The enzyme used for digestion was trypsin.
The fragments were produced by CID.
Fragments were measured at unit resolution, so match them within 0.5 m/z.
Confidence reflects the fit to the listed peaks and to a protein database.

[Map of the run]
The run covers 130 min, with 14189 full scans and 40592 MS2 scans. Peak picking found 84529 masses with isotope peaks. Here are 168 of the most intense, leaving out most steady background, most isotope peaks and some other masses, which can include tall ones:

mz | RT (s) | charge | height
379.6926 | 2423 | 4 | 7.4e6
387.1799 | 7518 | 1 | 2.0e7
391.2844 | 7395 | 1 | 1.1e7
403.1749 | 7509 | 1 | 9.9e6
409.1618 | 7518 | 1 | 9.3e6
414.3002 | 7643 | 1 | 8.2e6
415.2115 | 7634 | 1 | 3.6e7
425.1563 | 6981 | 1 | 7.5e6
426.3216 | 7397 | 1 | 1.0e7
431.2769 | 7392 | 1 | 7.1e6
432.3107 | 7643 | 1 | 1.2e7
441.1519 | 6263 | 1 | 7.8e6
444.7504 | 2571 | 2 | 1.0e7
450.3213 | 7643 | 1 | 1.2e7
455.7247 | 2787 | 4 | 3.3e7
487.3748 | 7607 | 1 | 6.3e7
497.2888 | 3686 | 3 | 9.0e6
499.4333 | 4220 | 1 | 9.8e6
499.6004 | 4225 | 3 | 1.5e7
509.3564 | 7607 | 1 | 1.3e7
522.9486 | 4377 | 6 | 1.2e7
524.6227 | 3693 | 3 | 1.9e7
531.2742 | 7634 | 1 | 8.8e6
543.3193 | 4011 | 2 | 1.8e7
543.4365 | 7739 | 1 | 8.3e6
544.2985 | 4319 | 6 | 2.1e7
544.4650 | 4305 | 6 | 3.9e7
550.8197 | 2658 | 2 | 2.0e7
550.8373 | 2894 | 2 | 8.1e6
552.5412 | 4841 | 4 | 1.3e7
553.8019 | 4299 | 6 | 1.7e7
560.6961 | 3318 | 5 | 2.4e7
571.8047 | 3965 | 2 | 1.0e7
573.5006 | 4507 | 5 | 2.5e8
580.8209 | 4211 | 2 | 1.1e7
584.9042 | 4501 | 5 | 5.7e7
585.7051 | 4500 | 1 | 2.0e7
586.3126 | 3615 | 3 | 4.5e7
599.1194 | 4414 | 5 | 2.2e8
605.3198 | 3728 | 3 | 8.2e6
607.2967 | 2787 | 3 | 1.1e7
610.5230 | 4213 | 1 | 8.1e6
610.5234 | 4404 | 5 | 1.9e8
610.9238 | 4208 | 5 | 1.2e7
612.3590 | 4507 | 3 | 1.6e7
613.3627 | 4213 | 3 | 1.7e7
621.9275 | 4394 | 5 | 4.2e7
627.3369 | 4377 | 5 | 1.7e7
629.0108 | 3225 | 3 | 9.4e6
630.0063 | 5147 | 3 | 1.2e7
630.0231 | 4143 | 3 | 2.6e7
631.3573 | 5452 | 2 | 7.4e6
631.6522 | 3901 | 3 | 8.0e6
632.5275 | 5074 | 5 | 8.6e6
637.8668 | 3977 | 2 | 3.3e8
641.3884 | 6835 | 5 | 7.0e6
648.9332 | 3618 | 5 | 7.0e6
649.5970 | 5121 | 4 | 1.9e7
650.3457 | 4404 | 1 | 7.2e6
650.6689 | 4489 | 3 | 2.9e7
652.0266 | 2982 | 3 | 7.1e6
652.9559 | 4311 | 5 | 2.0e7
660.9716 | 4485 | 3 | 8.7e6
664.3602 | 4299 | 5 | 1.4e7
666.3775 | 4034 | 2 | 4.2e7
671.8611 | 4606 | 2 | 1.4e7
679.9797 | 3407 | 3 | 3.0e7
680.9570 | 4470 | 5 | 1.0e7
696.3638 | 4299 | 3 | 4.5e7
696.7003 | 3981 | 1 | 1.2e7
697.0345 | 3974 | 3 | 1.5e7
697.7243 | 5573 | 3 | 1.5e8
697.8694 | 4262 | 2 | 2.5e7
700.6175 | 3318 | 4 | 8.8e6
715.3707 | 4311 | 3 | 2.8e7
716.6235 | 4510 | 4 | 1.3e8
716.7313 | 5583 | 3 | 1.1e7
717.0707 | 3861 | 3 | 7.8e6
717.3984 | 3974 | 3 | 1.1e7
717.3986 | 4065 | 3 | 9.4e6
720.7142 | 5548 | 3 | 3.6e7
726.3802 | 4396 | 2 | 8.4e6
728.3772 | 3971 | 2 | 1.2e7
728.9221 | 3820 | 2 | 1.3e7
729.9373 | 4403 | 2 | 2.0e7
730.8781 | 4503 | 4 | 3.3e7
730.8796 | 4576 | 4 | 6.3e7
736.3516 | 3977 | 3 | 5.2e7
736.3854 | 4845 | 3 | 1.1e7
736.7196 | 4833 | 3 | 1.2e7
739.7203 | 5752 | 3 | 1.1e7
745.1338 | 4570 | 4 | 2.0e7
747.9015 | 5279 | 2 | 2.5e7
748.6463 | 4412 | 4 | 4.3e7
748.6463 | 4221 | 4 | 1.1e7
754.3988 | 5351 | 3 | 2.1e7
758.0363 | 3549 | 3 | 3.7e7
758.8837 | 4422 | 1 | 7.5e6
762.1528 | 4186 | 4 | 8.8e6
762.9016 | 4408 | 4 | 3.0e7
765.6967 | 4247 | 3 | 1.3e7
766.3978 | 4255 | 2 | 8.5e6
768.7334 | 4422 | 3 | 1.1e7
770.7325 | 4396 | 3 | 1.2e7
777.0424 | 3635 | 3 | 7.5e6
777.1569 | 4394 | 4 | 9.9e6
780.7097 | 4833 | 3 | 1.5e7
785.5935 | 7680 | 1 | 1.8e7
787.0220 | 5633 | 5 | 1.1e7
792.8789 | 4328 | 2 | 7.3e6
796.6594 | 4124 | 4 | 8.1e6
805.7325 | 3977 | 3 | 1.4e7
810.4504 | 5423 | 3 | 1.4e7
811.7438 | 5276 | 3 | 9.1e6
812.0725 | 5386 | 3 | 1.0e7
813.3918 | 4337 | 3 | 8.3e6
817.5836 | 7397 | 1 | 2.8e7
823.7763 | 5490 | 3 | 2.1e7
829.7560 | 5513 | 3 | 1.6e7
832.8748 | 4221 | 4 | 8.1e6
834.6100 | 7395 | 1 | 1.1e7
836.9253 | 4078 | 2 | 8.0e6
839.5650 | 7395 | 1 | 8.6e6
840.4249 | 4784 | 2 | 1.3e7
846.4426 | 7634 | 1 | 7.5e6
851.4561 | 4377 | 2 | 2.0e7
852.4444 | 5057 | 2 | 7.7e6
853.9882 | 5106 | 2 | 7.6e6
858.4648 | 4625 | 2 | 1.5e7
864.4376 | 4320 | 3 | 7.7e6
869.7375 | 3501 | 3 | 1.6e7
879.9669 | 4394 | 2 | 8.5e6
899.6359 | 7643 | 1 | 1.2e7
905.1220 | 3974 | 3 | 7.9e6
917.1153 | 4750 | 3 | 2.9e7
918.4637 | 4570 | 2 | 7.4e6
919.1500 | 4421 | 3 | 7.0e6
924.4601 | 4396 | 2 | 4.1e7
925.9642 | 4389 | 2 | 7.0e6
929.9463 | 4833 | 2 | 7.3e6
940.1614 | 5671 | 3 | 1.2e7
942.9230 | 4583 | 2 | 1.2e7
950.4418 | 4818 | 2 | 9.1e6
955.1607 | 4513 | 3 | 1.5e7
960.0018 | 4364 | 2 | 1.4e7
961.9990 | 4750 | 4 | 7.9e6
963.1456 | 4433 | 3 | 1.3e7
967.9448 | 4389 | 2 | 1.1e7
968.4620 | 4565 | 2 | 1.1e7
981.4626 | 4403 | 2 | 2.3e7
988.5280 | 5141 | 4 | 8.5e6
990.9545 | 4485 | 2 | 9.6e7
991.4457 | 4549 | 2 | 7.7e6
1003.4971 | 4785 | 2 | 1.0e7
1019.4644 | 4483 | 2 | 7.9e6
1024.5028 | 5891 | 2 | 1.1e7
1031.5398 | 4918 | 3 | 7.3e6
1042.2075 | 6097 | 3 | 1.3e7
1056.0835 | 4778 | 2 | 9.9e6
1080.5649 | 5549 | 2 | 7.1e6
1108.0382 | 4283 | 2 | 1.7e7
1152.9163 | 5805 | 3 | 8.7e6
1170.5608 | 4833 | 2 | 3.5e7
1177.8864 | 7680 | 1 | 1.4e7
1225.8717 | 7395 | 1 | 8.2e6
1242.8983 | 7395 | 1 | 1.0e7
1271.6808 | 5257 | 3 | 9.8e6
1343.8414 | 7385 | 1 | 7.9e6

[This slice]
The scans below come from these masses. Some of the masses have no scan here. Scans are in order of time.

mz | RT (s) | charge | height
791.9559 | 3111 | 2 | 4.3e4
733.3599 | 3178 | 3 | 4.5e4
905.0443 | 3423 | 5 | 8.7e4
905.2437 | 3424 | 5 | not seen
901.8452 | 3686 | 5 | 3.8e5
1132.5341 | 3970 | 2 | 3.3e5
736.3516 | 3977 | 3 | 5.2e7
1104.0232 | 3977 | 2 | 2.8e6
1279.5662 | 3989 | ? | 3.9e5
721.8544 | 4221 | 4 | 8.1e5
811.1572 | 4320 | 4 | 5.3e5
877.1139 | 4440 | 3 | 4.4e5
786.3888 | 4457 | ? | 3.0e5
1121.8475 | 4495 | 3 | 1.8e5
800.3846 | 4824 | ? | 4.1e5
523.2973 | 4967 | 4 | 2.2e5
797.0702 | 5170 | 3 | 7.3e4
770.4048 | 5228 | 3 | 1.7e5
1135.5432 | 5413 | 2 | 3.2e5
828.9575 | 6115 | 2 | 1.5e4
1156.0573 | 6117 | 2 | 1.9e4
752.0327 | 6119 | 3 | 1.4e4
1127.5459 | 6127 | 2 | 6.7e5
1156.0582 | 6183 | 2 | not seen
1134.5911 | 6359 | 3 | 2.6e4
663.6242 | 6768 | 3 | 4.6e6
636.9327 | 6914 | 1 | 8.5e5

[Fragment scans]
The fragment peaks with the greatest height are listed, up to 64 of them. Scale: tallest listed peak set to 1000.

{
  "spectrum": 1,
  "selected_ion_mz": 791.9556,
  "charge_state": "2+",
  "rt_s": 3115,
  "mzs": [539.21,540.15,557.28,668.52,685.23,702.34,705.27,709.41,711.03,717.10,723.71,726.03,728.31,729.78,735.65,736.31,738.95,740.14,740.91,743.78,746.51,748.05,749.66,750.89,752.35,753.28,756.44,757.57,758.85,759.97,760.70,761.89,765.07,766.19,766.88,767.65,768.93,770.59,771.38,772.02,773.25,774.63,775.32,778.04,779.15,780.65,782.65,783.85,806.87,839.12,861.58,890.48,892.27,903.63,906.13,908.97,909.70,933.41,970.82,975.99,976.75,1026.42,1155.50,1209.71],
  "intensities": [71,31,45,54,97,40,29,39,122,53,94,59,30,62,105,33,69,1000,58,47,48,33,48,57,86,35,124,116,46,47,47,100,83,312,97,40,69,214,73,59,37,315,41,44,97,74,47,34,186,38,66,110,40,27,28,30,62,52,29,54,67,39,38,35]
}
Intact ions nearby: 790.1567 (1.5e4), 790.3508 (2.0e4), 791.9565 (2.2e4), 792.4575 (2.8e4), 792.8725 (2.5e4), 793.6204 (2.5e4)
Ion assignments: no assignments
Peptide call: unassigned

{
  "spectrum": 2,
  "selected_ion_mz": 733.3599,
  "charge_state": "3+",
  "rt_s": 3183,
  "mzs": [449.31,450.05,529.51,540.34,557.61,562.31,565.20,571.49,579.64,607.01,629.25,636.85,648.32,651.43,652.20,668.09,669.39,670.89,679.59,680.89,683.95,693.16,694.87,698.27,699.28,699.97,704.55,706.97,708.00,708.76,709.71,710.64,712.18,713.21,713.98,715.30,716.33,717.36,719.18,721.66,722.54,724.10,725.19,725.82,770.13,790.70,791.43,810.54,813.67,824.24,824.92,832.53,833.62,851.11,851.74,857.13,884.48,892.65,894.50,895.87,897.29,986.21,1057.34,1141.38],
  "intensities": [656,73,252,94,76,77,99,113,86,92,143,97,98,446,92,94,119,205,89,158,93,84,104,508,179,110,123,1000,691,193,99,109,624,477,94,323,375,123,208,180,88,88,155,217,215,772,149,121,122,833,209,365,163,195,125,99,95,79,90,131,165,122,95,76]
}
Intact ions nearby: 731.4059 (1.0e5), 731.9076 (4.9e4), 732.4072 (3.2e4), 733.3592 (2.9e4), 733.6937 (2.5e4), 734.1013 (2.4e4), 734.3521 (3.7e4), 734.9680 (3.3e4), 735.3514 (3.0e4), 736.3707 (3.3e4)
Ion assignments: no assignments
Peptide call: not identified

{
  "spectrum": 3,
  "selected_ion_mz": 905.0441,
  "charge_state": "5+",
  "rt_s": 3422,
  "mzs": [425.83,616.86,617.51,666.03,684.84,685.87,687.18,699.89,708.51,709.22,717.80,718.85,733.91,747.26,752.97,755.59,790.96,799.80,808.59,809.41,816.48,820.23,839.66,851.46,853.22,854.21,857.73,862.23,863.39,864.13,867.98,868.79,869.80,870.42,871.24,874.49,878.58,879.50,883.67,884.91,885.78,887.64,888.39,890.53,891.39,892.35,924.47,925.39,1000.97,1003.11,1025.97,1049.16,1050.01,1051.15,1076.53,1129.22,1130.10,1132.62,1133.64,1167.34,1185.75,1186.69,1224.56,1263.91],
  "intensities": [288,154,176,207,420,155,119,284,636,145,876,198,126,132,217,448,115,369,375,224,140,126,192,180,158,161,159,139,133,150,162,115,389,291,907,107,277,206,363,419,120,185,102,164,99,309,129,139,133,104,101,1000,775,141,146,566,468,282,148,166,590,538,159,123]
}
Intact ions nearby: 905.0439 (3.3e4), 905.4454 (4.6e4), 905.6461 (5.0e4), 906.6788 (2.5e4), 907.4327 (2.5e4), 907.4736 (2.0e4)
Ion assignments: y18(2+) (1049.16), y19(2+) (1129.22), y20(2+) (1185.75), y22(2+) (1263.91), y33(3+) (1224.56), b7(2+) (425.83), b15(2+) (816.48), b20(3+) (717.80), b21(2+) (1132.62), b21(3+) (755.59), y20(3+) or y13(2+) (790.96), b17(2+) or y24-H2O(3+) (924.47)
Peptide call: VERRPPDAGGC(cam)LHADTDM(ox)GVLC(cam)PTGC(cam)TLQQTLLNQERPIK picked at isotope +1
How sure: high

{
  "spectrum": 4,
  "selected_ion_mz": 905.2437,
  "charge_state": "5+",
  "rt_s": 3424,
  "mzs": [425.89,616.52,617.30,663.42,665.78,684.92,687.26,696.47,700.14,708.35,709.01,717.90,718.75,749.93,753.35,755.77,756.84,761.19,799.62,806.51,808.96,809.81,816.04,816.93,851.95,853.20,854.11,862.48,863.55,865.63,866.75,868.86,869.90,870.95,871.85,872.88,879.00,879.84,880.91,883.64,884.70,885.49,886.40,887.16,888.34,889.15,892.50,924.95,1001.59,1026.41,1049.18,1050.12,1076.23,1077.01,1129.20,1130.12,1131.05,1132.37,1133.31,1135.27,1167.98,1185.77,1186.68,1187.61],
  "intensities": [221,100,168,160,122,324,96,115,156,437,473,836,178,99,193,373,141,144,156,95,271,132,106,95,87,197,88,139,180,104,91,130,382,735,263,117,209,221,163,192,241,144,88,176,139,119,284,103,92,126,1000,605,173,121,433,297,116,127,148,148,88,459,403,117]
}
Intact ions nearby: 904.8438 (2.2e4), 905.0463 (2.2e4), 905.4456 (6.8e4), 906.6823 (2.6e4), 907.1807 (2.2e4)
Ion assignments: y18(2+) (1049.18), y19(2+) (1129.20), y20(2+) (1185.77), b7(2+) (425.89), b20(2+) (1076.23), b20(3+) (717.90), b21(3+) (755.77)
Peptide call: VERRPPDAGGC(cam)LHADTDM(ox)GVLC(cam)PTGC(cam)TLQQTLLNQERPIK picked at isotope +2
How sure: moderate

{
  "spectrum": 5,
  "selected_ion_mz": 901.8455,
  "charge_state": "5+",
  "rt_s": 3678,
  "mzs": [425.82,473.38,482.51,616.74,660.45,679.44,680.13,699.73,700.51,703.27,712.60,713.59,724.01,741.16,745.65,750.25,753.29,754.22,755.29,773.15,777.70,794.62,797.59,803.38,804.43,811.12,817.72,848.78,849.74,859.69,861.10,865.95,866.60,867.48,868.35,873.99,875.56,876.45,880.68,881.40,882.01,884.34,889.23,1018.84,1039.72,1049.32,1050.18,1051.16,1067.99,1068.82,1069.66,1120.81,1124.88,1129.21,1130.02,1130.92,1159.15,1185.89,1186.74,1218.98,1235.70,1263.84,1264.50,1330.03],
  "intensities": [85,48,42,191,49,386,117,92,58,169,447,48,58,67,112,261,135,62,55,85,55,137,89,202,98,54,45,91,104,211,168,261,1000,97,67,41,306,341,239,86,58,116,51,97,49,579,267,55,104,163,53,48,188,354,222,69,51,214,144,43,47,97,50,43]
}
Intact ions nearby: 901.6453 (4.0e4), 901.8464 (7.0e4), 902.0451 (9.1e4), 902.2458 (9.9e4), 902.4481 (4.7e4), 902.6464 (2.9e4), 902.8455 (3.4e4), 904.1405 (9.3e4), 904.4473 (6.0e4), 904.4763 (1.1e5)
Ion assignments: y7 (884.34), y18(2+) (1049.32), y19(2+) (1129.21), y20(2+) (1185.89), y22(2+) (1263.84), b7(2+) (425.82), b20(2+) (1067.99), b20(3+) (712.60), b21(2+) (1124.88)
Peptide call: VERRPPDAGGC(cam)LHADTDMGVLC(cam)PTGC(cam)TLQQTLLNQERPIK picked at isotope +1
How sure: high

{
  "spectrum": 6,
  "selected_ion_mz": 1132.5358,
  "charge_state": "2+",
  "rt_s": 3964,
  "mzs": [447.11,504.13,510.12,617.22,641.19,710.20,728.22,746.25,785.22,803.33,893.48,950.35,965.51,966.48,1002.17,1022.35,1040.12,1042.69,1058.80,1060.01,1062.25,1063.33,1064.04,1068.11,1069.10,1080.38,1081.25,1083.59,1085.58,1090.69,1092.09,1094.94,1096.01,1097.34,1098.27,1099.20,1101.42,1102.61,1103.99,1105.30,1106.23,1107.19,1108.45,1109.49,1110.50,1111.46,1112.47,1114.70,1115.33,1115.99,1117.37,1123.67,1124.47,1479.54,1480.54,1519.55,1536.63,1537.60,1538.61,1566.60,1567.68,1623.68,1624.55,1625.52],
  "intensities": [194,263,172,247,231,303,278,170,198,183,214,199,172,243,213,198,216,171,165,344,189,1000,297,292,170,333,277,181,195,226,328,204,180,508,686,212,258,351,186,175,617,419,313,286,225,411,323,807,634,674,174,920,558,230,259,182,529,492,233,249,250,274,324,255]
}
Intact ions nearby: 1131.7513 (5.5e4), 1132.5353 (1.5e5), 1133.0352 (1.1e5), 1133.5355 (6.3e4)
Ion assignments: y3 (447.11), y4 (504.13), y5 (617.22), y6 (803.33), y7 (950.35), y13 (1536.63), y14 (1623.68), y19(2+) (1068.11), b6 (641.19), b7 (728.22), b5-H2O (510.12), b7-H2O (710.20), b10-H2O (965.51), precursor-H2O(2+) (1123.67), y13 iso1 (1537.60)
Peptide call: EGFGHLSPTGTTEFWLGNE(cam)K
How sure: very low
Next best: EGFGHLSPTGTTE(cam)FWLGNEK [very low]
Localization is not certain.

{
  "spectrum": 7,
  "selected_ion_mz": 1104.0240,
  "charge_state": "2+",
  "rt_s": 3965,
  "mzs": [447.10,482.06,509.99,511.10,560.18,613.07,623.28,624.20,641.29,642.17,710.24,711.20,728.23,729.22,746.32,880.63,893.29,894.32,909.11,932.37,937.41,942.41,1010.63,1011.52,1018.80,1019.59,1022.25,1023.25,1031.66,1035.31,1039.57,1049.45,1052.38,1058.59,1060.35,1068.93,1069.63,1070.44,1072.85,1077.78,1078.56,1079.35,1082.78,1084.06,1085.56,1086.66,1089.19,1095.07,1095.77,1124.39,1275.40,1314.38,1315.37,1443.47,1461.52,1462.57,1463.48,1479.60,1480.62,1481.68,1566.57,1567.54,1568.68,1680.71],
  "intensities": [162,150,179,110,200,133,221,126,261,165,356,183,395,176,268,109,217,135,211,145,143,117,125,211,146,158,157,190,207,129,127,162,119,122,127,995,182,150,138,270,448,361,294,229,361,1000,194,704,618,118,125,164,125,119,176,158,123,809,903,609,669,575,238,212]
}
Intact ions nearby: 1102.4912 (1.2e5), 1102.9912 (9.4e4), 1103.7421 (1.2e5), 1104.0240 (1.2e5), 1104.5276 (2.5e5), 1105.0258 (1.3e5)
Ion assignments: y4 (447.10), y5 (560.18), y6 (746.32), y7 (893.29), y8 (1022.25), y13 (1479.60), y14 (1566.57), y17(2+) (937.41), y19(2+) (1039.57), b6 (641.29), b7 (728.23), b13 (1314.38), b14 (1461.52), b5-H2O (509.99), b6-H2O (623.28), b7-H2O (710.24), b14-H2O (1443.47), a6 or y10(2+) (613.07), precursor-H2O(2+) (1095.07), precursor-NH3(2+) (1095.77), b7-H2O iso1 (711.20), b7 iso1 (729.22), y7 iso1 (894.32), b13 iso1 (1315.37), b14 iso1 (1462.57), y13 iso1 (1480.62), y14 iso1 (1567.54)
Peptide call: EGFGHLSPTGTTEFWLGNEK
How sure: very high

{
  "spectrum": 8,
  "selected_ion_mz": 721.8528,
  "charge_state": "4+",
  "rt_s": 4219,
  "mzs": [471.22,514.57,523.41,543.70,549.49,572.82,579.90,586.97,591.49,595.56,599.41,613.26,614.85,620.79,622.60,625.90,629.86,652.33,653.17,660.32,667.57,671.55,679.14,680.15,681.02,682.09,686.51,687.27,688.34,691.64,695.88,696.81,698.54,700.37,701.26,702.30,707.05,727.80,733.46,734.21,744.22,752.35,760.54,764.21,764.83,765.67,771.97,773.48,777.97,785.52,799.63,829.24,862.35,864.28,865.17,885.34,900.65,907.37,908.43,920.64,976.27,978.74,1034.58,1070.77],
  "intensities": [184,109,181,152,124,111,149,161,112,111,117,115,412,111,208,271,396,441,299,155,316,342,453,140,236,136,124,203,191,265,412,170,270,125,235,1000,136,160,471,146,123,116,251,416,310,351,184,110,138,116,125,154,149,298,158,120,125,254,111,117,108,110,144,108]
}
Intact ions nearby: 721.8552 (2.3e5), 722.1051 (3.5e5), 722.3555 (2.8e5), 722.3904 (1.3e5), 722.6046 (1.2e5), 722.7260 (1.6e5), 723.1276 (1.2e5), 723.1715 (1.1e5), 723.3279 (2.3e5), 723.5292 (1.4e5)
Ion assignments: y4 (471.22), y6 (687.27), y7 (744.22), y12(2+) (614.85), y13(2+) (671.55), y15(2+) (764.21), y18(2+) (920.64), b8(2+) (523.41), b14(2+) (829.24), b20(3+) (733.46)
Peptide call: (cam)-C(cam)DRVDQLTAQLADLAARGEGESPQAR
How sure: low
Next best: C(cam)DRVD(cam)QLTAQLADLAARGEGESPQAR [very low]; C(cam)D(cam)RVDQLTAQLADLAARGEGESPQAR [very low]
Localization is not certain.

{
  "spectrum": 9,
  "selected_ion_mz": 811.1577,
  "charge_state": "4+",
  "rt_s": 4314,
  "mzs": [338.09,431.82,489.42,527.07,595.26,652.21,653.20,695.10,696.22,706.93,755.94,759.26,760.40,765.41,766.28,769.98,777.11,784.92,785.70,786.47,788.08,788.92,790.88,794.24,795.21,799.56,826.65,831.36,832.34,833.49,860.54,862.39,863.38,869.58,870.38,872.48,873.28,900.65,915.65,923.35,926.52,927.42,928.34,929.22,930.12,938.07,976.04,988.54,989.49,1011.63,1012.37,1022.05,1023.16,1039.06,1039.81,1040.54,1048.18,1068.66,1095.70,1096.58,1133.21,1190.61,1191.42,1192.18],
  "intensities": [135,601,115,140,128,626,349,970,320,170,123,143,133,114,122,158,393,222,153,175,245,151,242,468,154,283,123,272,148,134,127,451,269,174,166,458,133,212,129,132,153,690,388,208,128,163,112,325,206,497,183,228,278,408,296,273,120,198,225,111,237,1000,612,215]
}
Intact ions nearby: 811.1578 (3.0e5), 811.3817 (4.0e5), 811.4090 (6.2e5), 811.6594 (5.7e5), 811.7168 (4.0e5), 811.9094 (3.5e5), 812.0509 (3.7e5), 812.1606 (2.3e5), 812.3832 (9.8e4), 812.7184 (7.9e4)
Ion assignments: y5 (595.26), y6 (652.21), y7 (765.41), y8 (862.39), y8(2+) (431.82), y9(2+) (489.42), y14(2+) (695.10), y17(2+) (915.65), y19(2+) (1040.54), b6 (831.36), b14(2+) (927.42), b15(2+) (976.04), b16(2+) (1011.63), b17(2+) (1039.81), b18(2+) (1068.66), b19(2+) (1133.21), b20(2+) (1190.61), b20(3+) (794.24), y6 iso1 (653.20), b6 iso1 (832.34), y8 iso1 (863.38)
Peptide call: (cam)-FILREDPAYLHYYDPAGGEDPLGAVHLR
How sure: moderate
Next best: FILRED(cam)PAYLHYYDPAGGEDPLGAVHLR [very low]
Localization is not certain.

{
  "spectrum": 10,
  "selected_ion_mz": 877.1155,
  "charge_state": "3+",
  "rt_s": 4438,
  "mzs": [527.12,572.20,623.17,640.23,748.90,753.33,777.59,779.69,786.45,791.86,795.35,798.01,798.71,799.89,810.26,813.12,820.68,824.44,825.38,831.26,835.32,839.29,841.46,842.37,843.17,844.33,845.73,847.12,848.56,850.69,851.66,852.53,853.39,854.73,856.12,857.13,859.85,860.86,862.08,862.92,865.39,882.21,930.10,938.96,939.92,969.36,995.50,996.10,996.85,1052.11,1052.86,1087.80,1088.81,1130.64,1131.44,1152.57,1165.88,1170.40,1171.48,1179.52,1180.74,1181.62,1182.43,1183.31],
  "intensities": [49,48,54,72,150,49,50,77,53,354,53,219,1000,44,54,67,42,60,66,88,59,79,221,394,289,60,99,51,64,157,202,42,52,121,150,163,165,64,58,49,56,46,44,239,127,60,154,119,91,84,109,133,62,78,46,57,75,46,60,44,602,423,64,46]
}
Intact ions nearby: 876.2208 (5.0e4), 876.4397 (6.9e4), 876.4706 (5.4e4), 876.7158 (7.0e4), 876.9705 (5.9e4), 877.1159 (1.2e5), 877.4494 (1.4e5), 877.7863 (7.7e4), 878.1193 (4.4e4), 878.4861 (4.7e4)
Ion assignments: y14(2+) (831.26), y16(2+) (938.96), y17(2+) (995.50), y18(2+) (1052.11), y19(2+) (1087.80), y21(2+) (1180.74), b6 (640.23), b7 (753.33)
Peptide call: (cam)-LVGEALLESNTVIDHVYC(cam)SPSLR
How sure: very low

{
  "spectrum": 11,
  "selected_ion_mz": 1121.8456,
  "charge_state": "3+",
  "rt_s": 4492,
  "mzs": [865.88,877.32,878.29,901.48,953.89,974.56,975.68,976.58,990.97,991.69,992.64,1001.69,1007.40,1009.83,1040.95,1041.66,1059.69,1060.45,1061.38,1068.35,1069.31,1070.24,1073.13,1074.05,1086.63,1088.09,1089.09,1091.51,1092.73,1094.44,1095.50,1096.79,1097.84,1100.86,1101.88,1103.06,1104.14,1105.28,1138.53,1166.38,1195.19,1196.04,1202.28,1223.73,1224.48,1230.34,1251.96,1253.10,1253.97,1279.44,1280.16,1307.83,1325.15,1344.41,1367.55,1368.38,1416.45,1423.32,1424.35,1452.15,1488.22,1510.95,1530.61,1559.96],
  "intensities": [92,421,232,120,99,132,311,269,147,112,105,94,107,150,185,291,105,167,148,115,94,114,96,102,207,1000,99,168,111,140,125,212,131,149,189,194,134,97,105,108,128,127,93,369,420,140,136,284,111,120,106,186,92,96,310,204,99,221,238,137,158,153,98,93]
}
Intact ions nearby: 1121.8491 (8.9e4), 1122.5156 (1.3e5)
Ion assignments: no assignments
Peptide call: no reliable match

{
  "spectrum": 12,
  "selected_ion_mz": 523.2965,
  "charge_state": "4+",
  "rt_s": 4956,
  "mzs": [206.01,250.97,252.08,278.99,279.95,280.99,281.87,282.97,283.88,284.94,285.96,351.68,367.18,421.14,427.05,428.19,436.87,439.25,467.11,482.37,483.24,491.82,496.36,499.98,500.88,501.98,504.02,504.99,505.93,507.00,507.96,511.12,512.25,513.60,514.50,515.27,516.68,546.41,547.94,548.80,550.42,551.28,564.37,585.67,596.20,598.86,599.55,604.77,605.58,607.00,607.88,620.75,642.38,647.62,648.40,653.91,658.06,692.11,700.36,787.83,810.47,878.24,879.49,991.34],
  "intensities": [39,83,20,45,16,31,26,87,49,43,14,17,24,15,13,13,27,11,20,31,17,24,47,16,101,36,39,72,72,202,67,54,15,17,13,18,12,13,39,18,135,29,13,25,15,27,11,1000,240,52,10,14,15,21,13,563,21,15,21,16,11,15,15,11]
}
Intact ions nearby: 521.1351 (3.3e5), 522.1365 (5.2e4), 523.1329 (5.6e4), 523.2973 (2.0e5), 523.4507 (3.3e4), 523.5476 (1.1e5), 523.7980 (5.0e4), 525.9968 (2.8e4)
Ion assignments: no assignments
Peptide call: unknown

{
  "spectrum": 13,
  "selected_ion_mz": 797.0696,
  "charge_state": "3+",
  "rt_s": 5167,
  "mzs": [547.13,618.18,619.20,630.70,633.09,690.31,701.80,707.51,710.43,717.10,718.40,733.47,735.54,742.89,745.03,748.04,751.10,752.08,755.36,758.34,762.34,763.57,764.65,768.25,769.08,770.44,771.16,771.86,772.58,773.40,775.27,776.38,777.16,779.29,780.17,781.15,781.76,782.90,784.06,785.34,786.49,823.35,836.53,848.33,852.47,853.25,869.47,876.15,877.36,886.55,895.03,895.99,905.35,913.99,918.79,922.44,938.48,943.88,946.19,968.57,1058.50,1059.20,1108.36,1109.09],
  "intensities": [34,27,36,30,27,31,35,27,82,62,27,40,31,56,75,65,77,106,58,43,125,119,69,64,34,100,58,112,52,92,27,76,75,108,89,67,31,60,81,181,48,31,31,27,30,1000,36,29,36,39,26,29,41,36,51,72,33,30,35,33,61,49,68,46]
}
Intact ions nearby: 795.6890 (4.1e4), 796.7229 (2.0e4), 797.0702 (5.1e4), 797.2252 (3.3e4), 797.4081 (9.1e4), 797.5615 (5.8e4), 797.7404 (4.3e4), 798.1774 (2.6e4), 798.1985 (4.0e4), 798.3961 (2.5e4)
Ion assignments: y21(3+) (773.40), b15(2+) (771.86), b15-H2O(2+) (762.34), b8-NH3 or y14-H2O(2+) (785.34)
Peptide call: ATGSEREAQAEQLLGMVAC(cam)LVR
How sure: high

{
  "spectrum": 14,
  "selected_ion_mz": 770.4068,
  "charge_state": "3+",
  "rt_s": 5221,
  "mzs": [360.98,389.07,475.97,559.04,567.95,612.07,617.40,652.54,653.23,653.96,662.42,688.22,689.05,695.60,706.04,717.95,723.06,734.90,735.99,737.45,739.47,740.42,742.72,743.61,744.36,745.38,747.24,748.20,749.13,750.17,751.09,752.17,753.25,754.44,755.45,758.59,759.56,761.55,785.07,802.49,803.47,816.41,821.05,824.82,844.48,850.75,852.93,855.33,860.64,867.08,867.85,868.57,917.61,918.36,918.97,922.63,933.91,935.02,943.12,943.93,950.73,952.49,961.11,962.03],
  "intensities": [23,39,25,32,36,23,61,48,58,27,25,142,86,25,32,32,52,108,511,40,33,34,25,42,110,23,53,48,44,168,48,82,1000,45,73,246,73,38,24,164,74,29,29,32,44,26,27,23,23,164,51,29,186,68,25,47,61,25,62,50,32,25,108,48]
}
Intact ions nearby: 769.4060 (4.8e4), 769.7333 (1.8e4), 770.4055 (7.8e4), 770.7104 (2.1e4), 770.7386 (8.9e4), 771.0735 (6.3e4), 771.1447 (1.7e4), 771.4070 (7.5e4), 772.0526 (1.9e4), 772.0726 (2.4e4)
Ion assignments: y13(2+) (753.25), y14(2+) (802.49), y15(2+) (867.08), y16(2+) (917.61), y17(2+) (961.11), b3 (389.07), b6-H2O or y12(2+) (688.22), y13-H2O(2+) or y13-NH3(2+) (744.36)
Peptide call: (pyro)-QNYSTEVEAAVNRLVNLHLR
How sure: very high

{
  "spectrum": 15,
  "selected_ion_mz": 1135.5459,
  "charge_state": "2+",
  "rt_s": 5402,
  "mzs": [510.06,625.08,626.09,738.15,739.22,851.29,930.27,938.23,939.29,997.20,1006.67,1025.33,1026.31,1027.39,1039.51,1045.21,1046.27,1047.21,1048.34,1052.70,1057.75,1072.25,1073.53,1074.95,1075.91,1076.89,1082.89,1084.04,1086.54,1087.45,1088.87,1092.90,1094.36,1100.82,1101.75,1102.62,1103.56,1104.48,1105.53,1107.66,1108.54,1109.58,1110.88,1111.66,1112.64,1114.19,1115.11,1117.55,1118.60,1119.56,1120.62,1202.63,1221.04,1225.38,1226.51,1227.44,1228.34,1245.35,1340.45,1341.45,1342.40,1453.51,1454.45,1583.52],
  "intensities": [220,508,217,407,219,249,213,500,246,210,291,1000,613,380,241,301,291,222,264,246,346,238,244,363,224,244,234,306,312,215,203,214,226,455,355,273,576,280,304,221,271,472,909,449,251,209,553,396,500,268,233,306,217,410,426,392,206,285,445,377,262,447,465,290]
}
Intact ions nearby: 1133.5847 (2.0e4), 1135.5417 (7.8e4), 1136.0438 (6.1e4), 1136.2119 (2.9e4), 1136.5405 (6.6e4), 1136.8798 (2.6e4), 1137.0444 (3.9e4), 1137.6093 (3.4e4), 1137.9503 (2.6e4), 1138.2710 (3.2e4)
Ion assignments: y4 (510.06), y5 (625.08), y6 (738.15), y7 (851.29), y8 (938.23), y9 (1025.33), y11 (1225.38), y12 (1340.45), y13 (1453.51), b8 (930.27), b9 (1045.21), b11 (1245.35), y19-H2O(2+) (1076.89), y5 iso1 (626.09), y6 iso1 (739.22), y8 iso1 (939.29), y9 iso1 (1026.31), y12 iso1 (1341.45), y13 iso1 (1454.45)
Peptide call: VC(cam)SIDLEIDSLSSLLDDM(ox)TK
How sure: high

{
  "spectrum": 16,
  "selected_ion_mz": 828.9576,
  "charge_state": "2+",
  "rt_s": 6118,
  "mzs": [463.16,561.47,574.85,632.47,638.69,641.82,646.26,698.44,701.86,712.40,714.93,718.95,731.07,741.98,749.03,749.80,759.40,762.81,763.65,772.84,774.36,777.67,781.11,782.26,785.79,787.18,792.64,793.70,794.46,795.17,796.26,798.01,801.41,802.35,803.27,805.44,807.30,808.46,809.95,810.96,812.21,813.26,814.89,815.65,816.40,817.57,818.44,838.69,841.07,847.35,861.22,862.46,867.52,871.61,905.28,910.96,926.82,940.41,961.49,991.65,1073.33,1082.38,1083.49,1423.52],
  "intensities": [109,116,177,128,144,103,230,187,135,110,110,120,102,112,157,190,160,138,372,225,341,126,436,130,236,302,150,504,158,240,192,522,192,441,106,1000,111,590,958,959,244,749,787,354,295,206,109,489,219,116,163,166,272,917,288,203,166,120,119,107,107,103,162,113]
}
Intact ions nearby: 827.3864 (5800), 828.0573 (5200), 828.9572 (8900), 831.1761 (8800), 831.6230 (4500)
Ion assignments: no assignments
Peptide call: none found

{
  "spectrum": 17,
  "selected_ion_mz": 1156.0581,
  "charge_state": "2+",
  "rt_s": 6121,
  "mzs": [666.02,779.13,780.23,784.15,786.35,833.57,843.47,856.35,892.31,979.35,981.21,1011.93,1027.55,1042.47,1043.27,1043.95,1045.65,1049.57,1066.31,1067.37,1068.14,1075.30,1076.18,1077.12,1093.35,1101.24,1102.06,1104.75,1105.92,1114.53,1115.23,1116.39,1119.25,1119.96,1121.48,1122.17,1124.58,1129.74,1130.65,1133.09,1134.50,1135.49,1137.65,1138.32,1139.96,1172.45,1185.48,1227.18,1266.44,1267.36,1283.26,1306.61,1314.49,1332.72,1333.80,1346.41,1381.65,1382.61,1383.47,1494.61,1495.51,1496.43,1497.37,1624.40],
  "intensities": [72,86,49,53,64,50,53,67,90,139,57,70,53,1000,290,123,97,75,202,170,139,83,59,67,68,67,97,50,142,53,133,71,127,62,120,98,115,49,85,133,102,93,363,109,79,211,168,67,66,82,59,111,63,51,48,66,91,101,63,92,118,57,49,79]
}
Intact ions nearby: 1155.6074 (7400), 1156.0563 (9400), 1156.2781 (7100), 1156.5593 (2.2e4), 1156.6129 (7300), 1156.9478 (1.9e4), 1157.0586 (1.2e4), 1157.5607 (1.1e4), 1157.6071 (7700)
Ion assignments: y5 (666.02), y6 (779.13), y7 (892.31), y8 (979.35), y9 (1066.31), y11 (1266.44), y12 (1381.65), y13 (1494.61), b12 (1332.72), b9-H2O (1027.55), b10-H2O (1114.53), b12-H2O (1314.49), y6 iso1 (780.23), y9 iso1 (1067.37), b12 iso1 (1333.80)
Peptide call: VC(cam)SIDLEIDSLSSLLDDM(cam)TK
How sure: very low
Next best: VC(cam)SIDLEIDSLSSLLD(cam)DMTK [very low]; VC(cam)SIDLEIDSLSSLLDD(cam)MTK [very low]
Localization is not certain.

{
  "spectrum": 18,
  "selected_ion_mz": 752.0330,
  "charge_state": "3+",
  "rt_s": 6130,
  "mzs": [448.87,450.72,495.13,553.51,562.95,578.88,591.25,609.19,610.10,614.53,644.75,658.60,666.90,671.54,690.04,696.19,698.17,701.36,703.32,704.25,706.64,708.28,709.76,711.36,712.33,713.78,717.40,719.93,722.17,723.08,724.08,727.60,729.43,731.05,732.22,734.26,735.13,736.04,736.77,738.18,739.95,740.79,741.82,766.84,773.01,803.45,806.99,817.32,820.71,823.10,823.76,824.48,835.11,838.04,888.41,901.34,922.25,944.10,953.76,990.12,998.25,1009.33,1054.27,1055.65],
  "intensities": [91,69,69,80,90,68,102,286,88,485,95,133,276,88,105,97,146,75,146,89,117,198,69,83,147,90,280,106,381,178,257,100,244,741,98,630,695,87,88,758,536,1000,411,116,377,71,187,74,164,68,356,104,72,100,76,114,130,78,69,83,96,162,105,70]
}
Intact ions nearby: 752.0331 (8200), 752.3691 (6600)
Compared with scan 15, this peptide measures about 16.00 Da lighter. Shifted by that mass: that scan's y5 to 609.19, y6 to 722.17, y7 to 835.11, y8 to 922.25, y9 to 1009.33.
Ion assignments: y5 (609.19), y6 (722.17), y7 (835.11), y8 (922.25), y9 (1009.33), y18(2+) (998.25), b12(2+) (666.90), b14(2+) (766.84), b15(2+) (823.76), b11-H2O(2+) (614.53), b13-H2O(2+) (701.36), y5 iso1 (610.10), y6 iso1 (723.08)
Peptide call: VC(cam)SIDLEIDSLSSLLDDMTK
How sure: high

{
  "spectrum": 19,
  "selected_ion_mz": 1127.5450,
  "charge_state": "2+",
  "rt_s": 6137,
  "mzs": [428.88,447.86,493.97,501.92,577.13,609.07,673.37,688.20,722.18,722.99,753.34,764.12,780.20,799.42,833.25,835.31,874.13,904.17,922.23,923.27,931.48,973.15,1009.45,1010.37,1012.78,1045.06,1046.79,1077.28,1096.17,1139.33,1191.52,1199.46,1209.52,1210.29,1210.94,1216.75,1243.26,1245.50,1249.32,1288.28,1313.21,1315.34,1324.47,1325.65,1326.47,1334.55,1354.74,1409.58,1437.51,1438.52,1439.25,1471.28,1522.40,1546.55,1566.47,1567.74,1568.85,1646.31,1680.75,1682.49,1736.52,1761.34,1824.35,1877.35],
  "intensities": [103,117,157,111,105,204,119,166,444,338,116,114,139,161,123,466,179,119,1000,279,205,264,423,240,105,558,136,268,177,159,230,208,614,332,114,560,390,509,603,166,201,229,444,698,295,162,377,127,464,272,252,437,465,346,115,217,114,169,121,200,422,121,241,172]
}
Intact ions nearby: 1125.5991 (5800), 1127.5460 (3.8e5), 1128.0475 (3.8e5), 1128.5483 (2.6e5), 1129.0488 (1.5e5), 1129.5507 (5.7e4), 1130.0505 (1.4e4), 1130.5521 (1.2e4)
Same neutral mass as scan 18, at another charge and at about the same time. The peaks in common include scan 18's y5, y6, y7, y8 and y9.
Ion assignments: y4 (493.97), y5 (609.07), y6 (722.18), y7 (835.31), y8 (922.23), y9 (1009.45), y11 (1209.52), y12 (1324.47), y13 (1437.51), y14 (1566.47), b6 (688.20), b9 (1045.06), b11 (1245.50), y11-H2O (1191.52), y8 iso1 (923.27), y9 iso1 (1010.37), y13 iso1 (1438.52)
Peptide call: VC(cam)SIDLEIDSLSSLLDDMTK
How sure: very high

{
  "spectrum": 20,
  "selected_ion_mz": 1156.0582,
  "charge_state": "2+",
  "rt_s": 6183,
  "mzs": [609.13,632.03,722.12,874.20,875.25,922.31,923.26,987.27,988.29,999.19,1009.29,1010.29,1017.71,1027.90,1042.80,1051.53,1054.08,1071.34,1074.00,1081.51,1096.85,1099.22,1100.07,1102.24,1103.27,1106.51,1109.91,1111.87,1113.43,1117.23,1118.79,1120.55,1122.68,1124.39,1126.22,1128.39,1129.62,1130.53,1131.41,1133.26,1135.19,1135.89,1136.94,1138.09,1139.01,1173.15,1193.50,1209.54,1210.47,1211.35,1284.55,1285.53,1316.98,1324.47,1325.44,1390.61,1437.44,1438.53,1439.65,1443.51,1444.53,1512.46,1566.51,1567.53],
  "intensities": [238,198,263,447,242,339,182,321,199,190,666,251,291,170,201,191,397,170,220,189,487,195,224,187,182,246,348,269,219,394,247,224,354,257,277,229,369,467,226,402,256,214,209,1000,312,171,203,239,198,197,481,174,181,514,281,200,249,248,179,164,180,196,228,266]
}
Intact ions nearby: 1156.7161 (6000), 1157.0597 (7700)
Compared with scan 18, the neutral mass is about 57.02 Da heavier. Recurring here: scan 18's y5, y6, y8 and y9.
Ion assignments: y5 (609.13), y6 (722.12), y8 (922.31), y9 (1009.29), y11 (1209.54), y12 (1324.47), y13 (1437.44), y14 (1566.51), b5 (632.03), b7 (874.20), b8 (987.27), b9 (1102.24), b7 iso1 (875.25), y8 iso1 (923.26), b8 iso1 (988.29), y9 iso1 (1010.29), y11 iso1 (1210.47), y12 iso1 (1325.44), y13 iso1 (1438.53), y14 iso1 (1567.53)
Peptide call: (cam)-VC(cam)SIDLEIDSLSSLLDDMTK
How sure: low
Next best: VC(cam)SID(cam)LEIDSLSSLLDDMTK [very low]
Localization is not certain.

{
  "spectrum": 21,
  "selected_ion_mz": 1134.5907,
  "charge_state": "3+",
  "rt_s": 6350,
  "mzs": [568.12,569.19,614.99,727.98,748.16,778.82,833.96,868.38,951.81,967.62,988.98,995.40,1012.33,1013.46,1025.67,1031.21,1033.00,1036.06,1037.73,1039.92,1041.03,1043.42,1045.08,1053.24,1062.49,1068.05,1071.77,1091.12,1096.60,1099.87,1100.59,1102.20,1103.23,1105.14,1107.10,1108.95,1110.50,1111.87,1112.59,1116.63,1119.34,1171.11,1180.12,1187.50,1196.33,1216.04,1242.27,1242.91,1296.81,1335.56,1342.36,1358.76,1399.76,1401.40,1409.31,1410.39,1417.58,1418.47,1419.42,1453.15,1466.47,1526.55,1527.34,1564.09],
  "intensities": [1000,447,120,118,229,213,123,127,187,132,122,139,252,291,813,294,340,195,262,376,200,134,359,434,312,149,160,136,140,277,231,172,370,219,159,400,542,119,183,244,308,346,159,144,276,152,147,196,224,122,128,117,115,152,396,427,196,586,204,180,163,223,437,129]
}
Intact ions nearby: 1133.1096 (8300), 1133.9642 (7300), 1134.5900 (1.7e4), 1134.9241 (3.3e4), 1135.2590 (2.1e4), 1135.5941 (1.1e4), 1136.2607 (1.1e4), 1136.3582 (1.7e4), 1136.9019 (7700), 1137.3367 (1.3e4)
Ion assignments: y5 (568.12), y8 (868.38), y10 (1012.33), y24(2+) (1242.27), b21(2+) (1110.50), b28(2+) (1417.58), b29(2+) (1466.47), y10-NH3 (995.40), b20-H2O(2+) (1045.08), y5 iso1 (569.19)
Peptide call: (cam)-STLITDGSSPINLFNTAFGLLGLGSDGQPPVQK
How sure: very low

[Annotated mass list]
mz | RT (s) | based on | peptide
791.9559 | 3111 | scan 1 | not assigned
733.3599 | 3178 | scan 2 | not assigned
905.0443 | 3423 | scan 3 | VERRPPDAGGC(cam)LHADTDM(ox)GVLC(cam)PTGC(cam)TLQQTLLNQERPIK picked at isotope +1
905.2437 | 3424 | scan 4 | VERRPPDAGGC(cam)LHADTDM(ox)GVLC(cam)PTGC(cam)TLQQTLLNQERPIK picked at isotope +2 (uncertain)
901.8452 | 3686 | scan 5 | VERRPPDAGGC(cam)LHADTDMGVLC(cam)PTGC(cam)TLQQTLLNQERPIK picked at isotope +1
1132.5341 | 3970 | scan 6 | EGFGHLSPTGTTEFWLGNE(cam)K (only a guess)
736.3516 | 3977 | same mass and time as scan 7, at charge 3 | EGFGHLSPTGTTEFWLGNEK
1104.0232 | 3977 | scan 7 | EGFGHLSPTGTTEFWLGNEK
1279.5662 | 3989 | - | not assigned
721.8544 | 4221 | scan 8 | (cam)-C(cam)DRVDQLTAQLADLAARGEGESPQAR (uncertain)
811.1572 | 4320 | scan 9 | (cam)-FILREDPAYLHYYDPAGGEDPLGAVHLR (uncertain)
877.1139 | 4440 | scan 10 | (cam)-LVGEALLESNTVIDHVYC(cam)SPSLR (only a guess)
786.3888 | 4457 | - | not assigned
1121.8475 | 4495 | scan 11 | not assigned
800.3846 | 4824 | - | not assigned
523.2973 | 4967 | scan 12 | not assigned
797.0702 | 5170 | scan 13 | ATGSEREAQAEQLLGMVAC(cam)LVR
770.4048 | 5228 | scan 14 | (pyro)-QNYSTEVEAAVNRLVNLHLR
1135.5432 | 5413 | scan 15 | VC(cam)SIDLEIDSLSSLLDDM(ox)TK
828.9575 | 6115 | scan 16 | not assigned
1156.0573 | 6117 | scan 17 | VC(cam)SIDLEIDSLSSLLDDM(cam)TK (only a guess)
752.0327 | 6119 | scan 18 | VC(cam)SIDLEIDSLSSLLDDMTK
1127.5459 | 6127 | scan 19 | VC(cam)SIDLEIDSLSSLLDDMTK
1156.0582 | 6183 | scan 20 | (cam)-VC(cam)SIDLEIDSLSSLLDDMTK (uncertain)
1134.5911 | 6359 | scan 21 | (cam)-STLITDGSSPINLFNTAFGLLGLGSDGQPPVQK (only a guess)
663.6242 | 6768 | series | likely an ethoxylated polymer, in a series with steps of C2H4O
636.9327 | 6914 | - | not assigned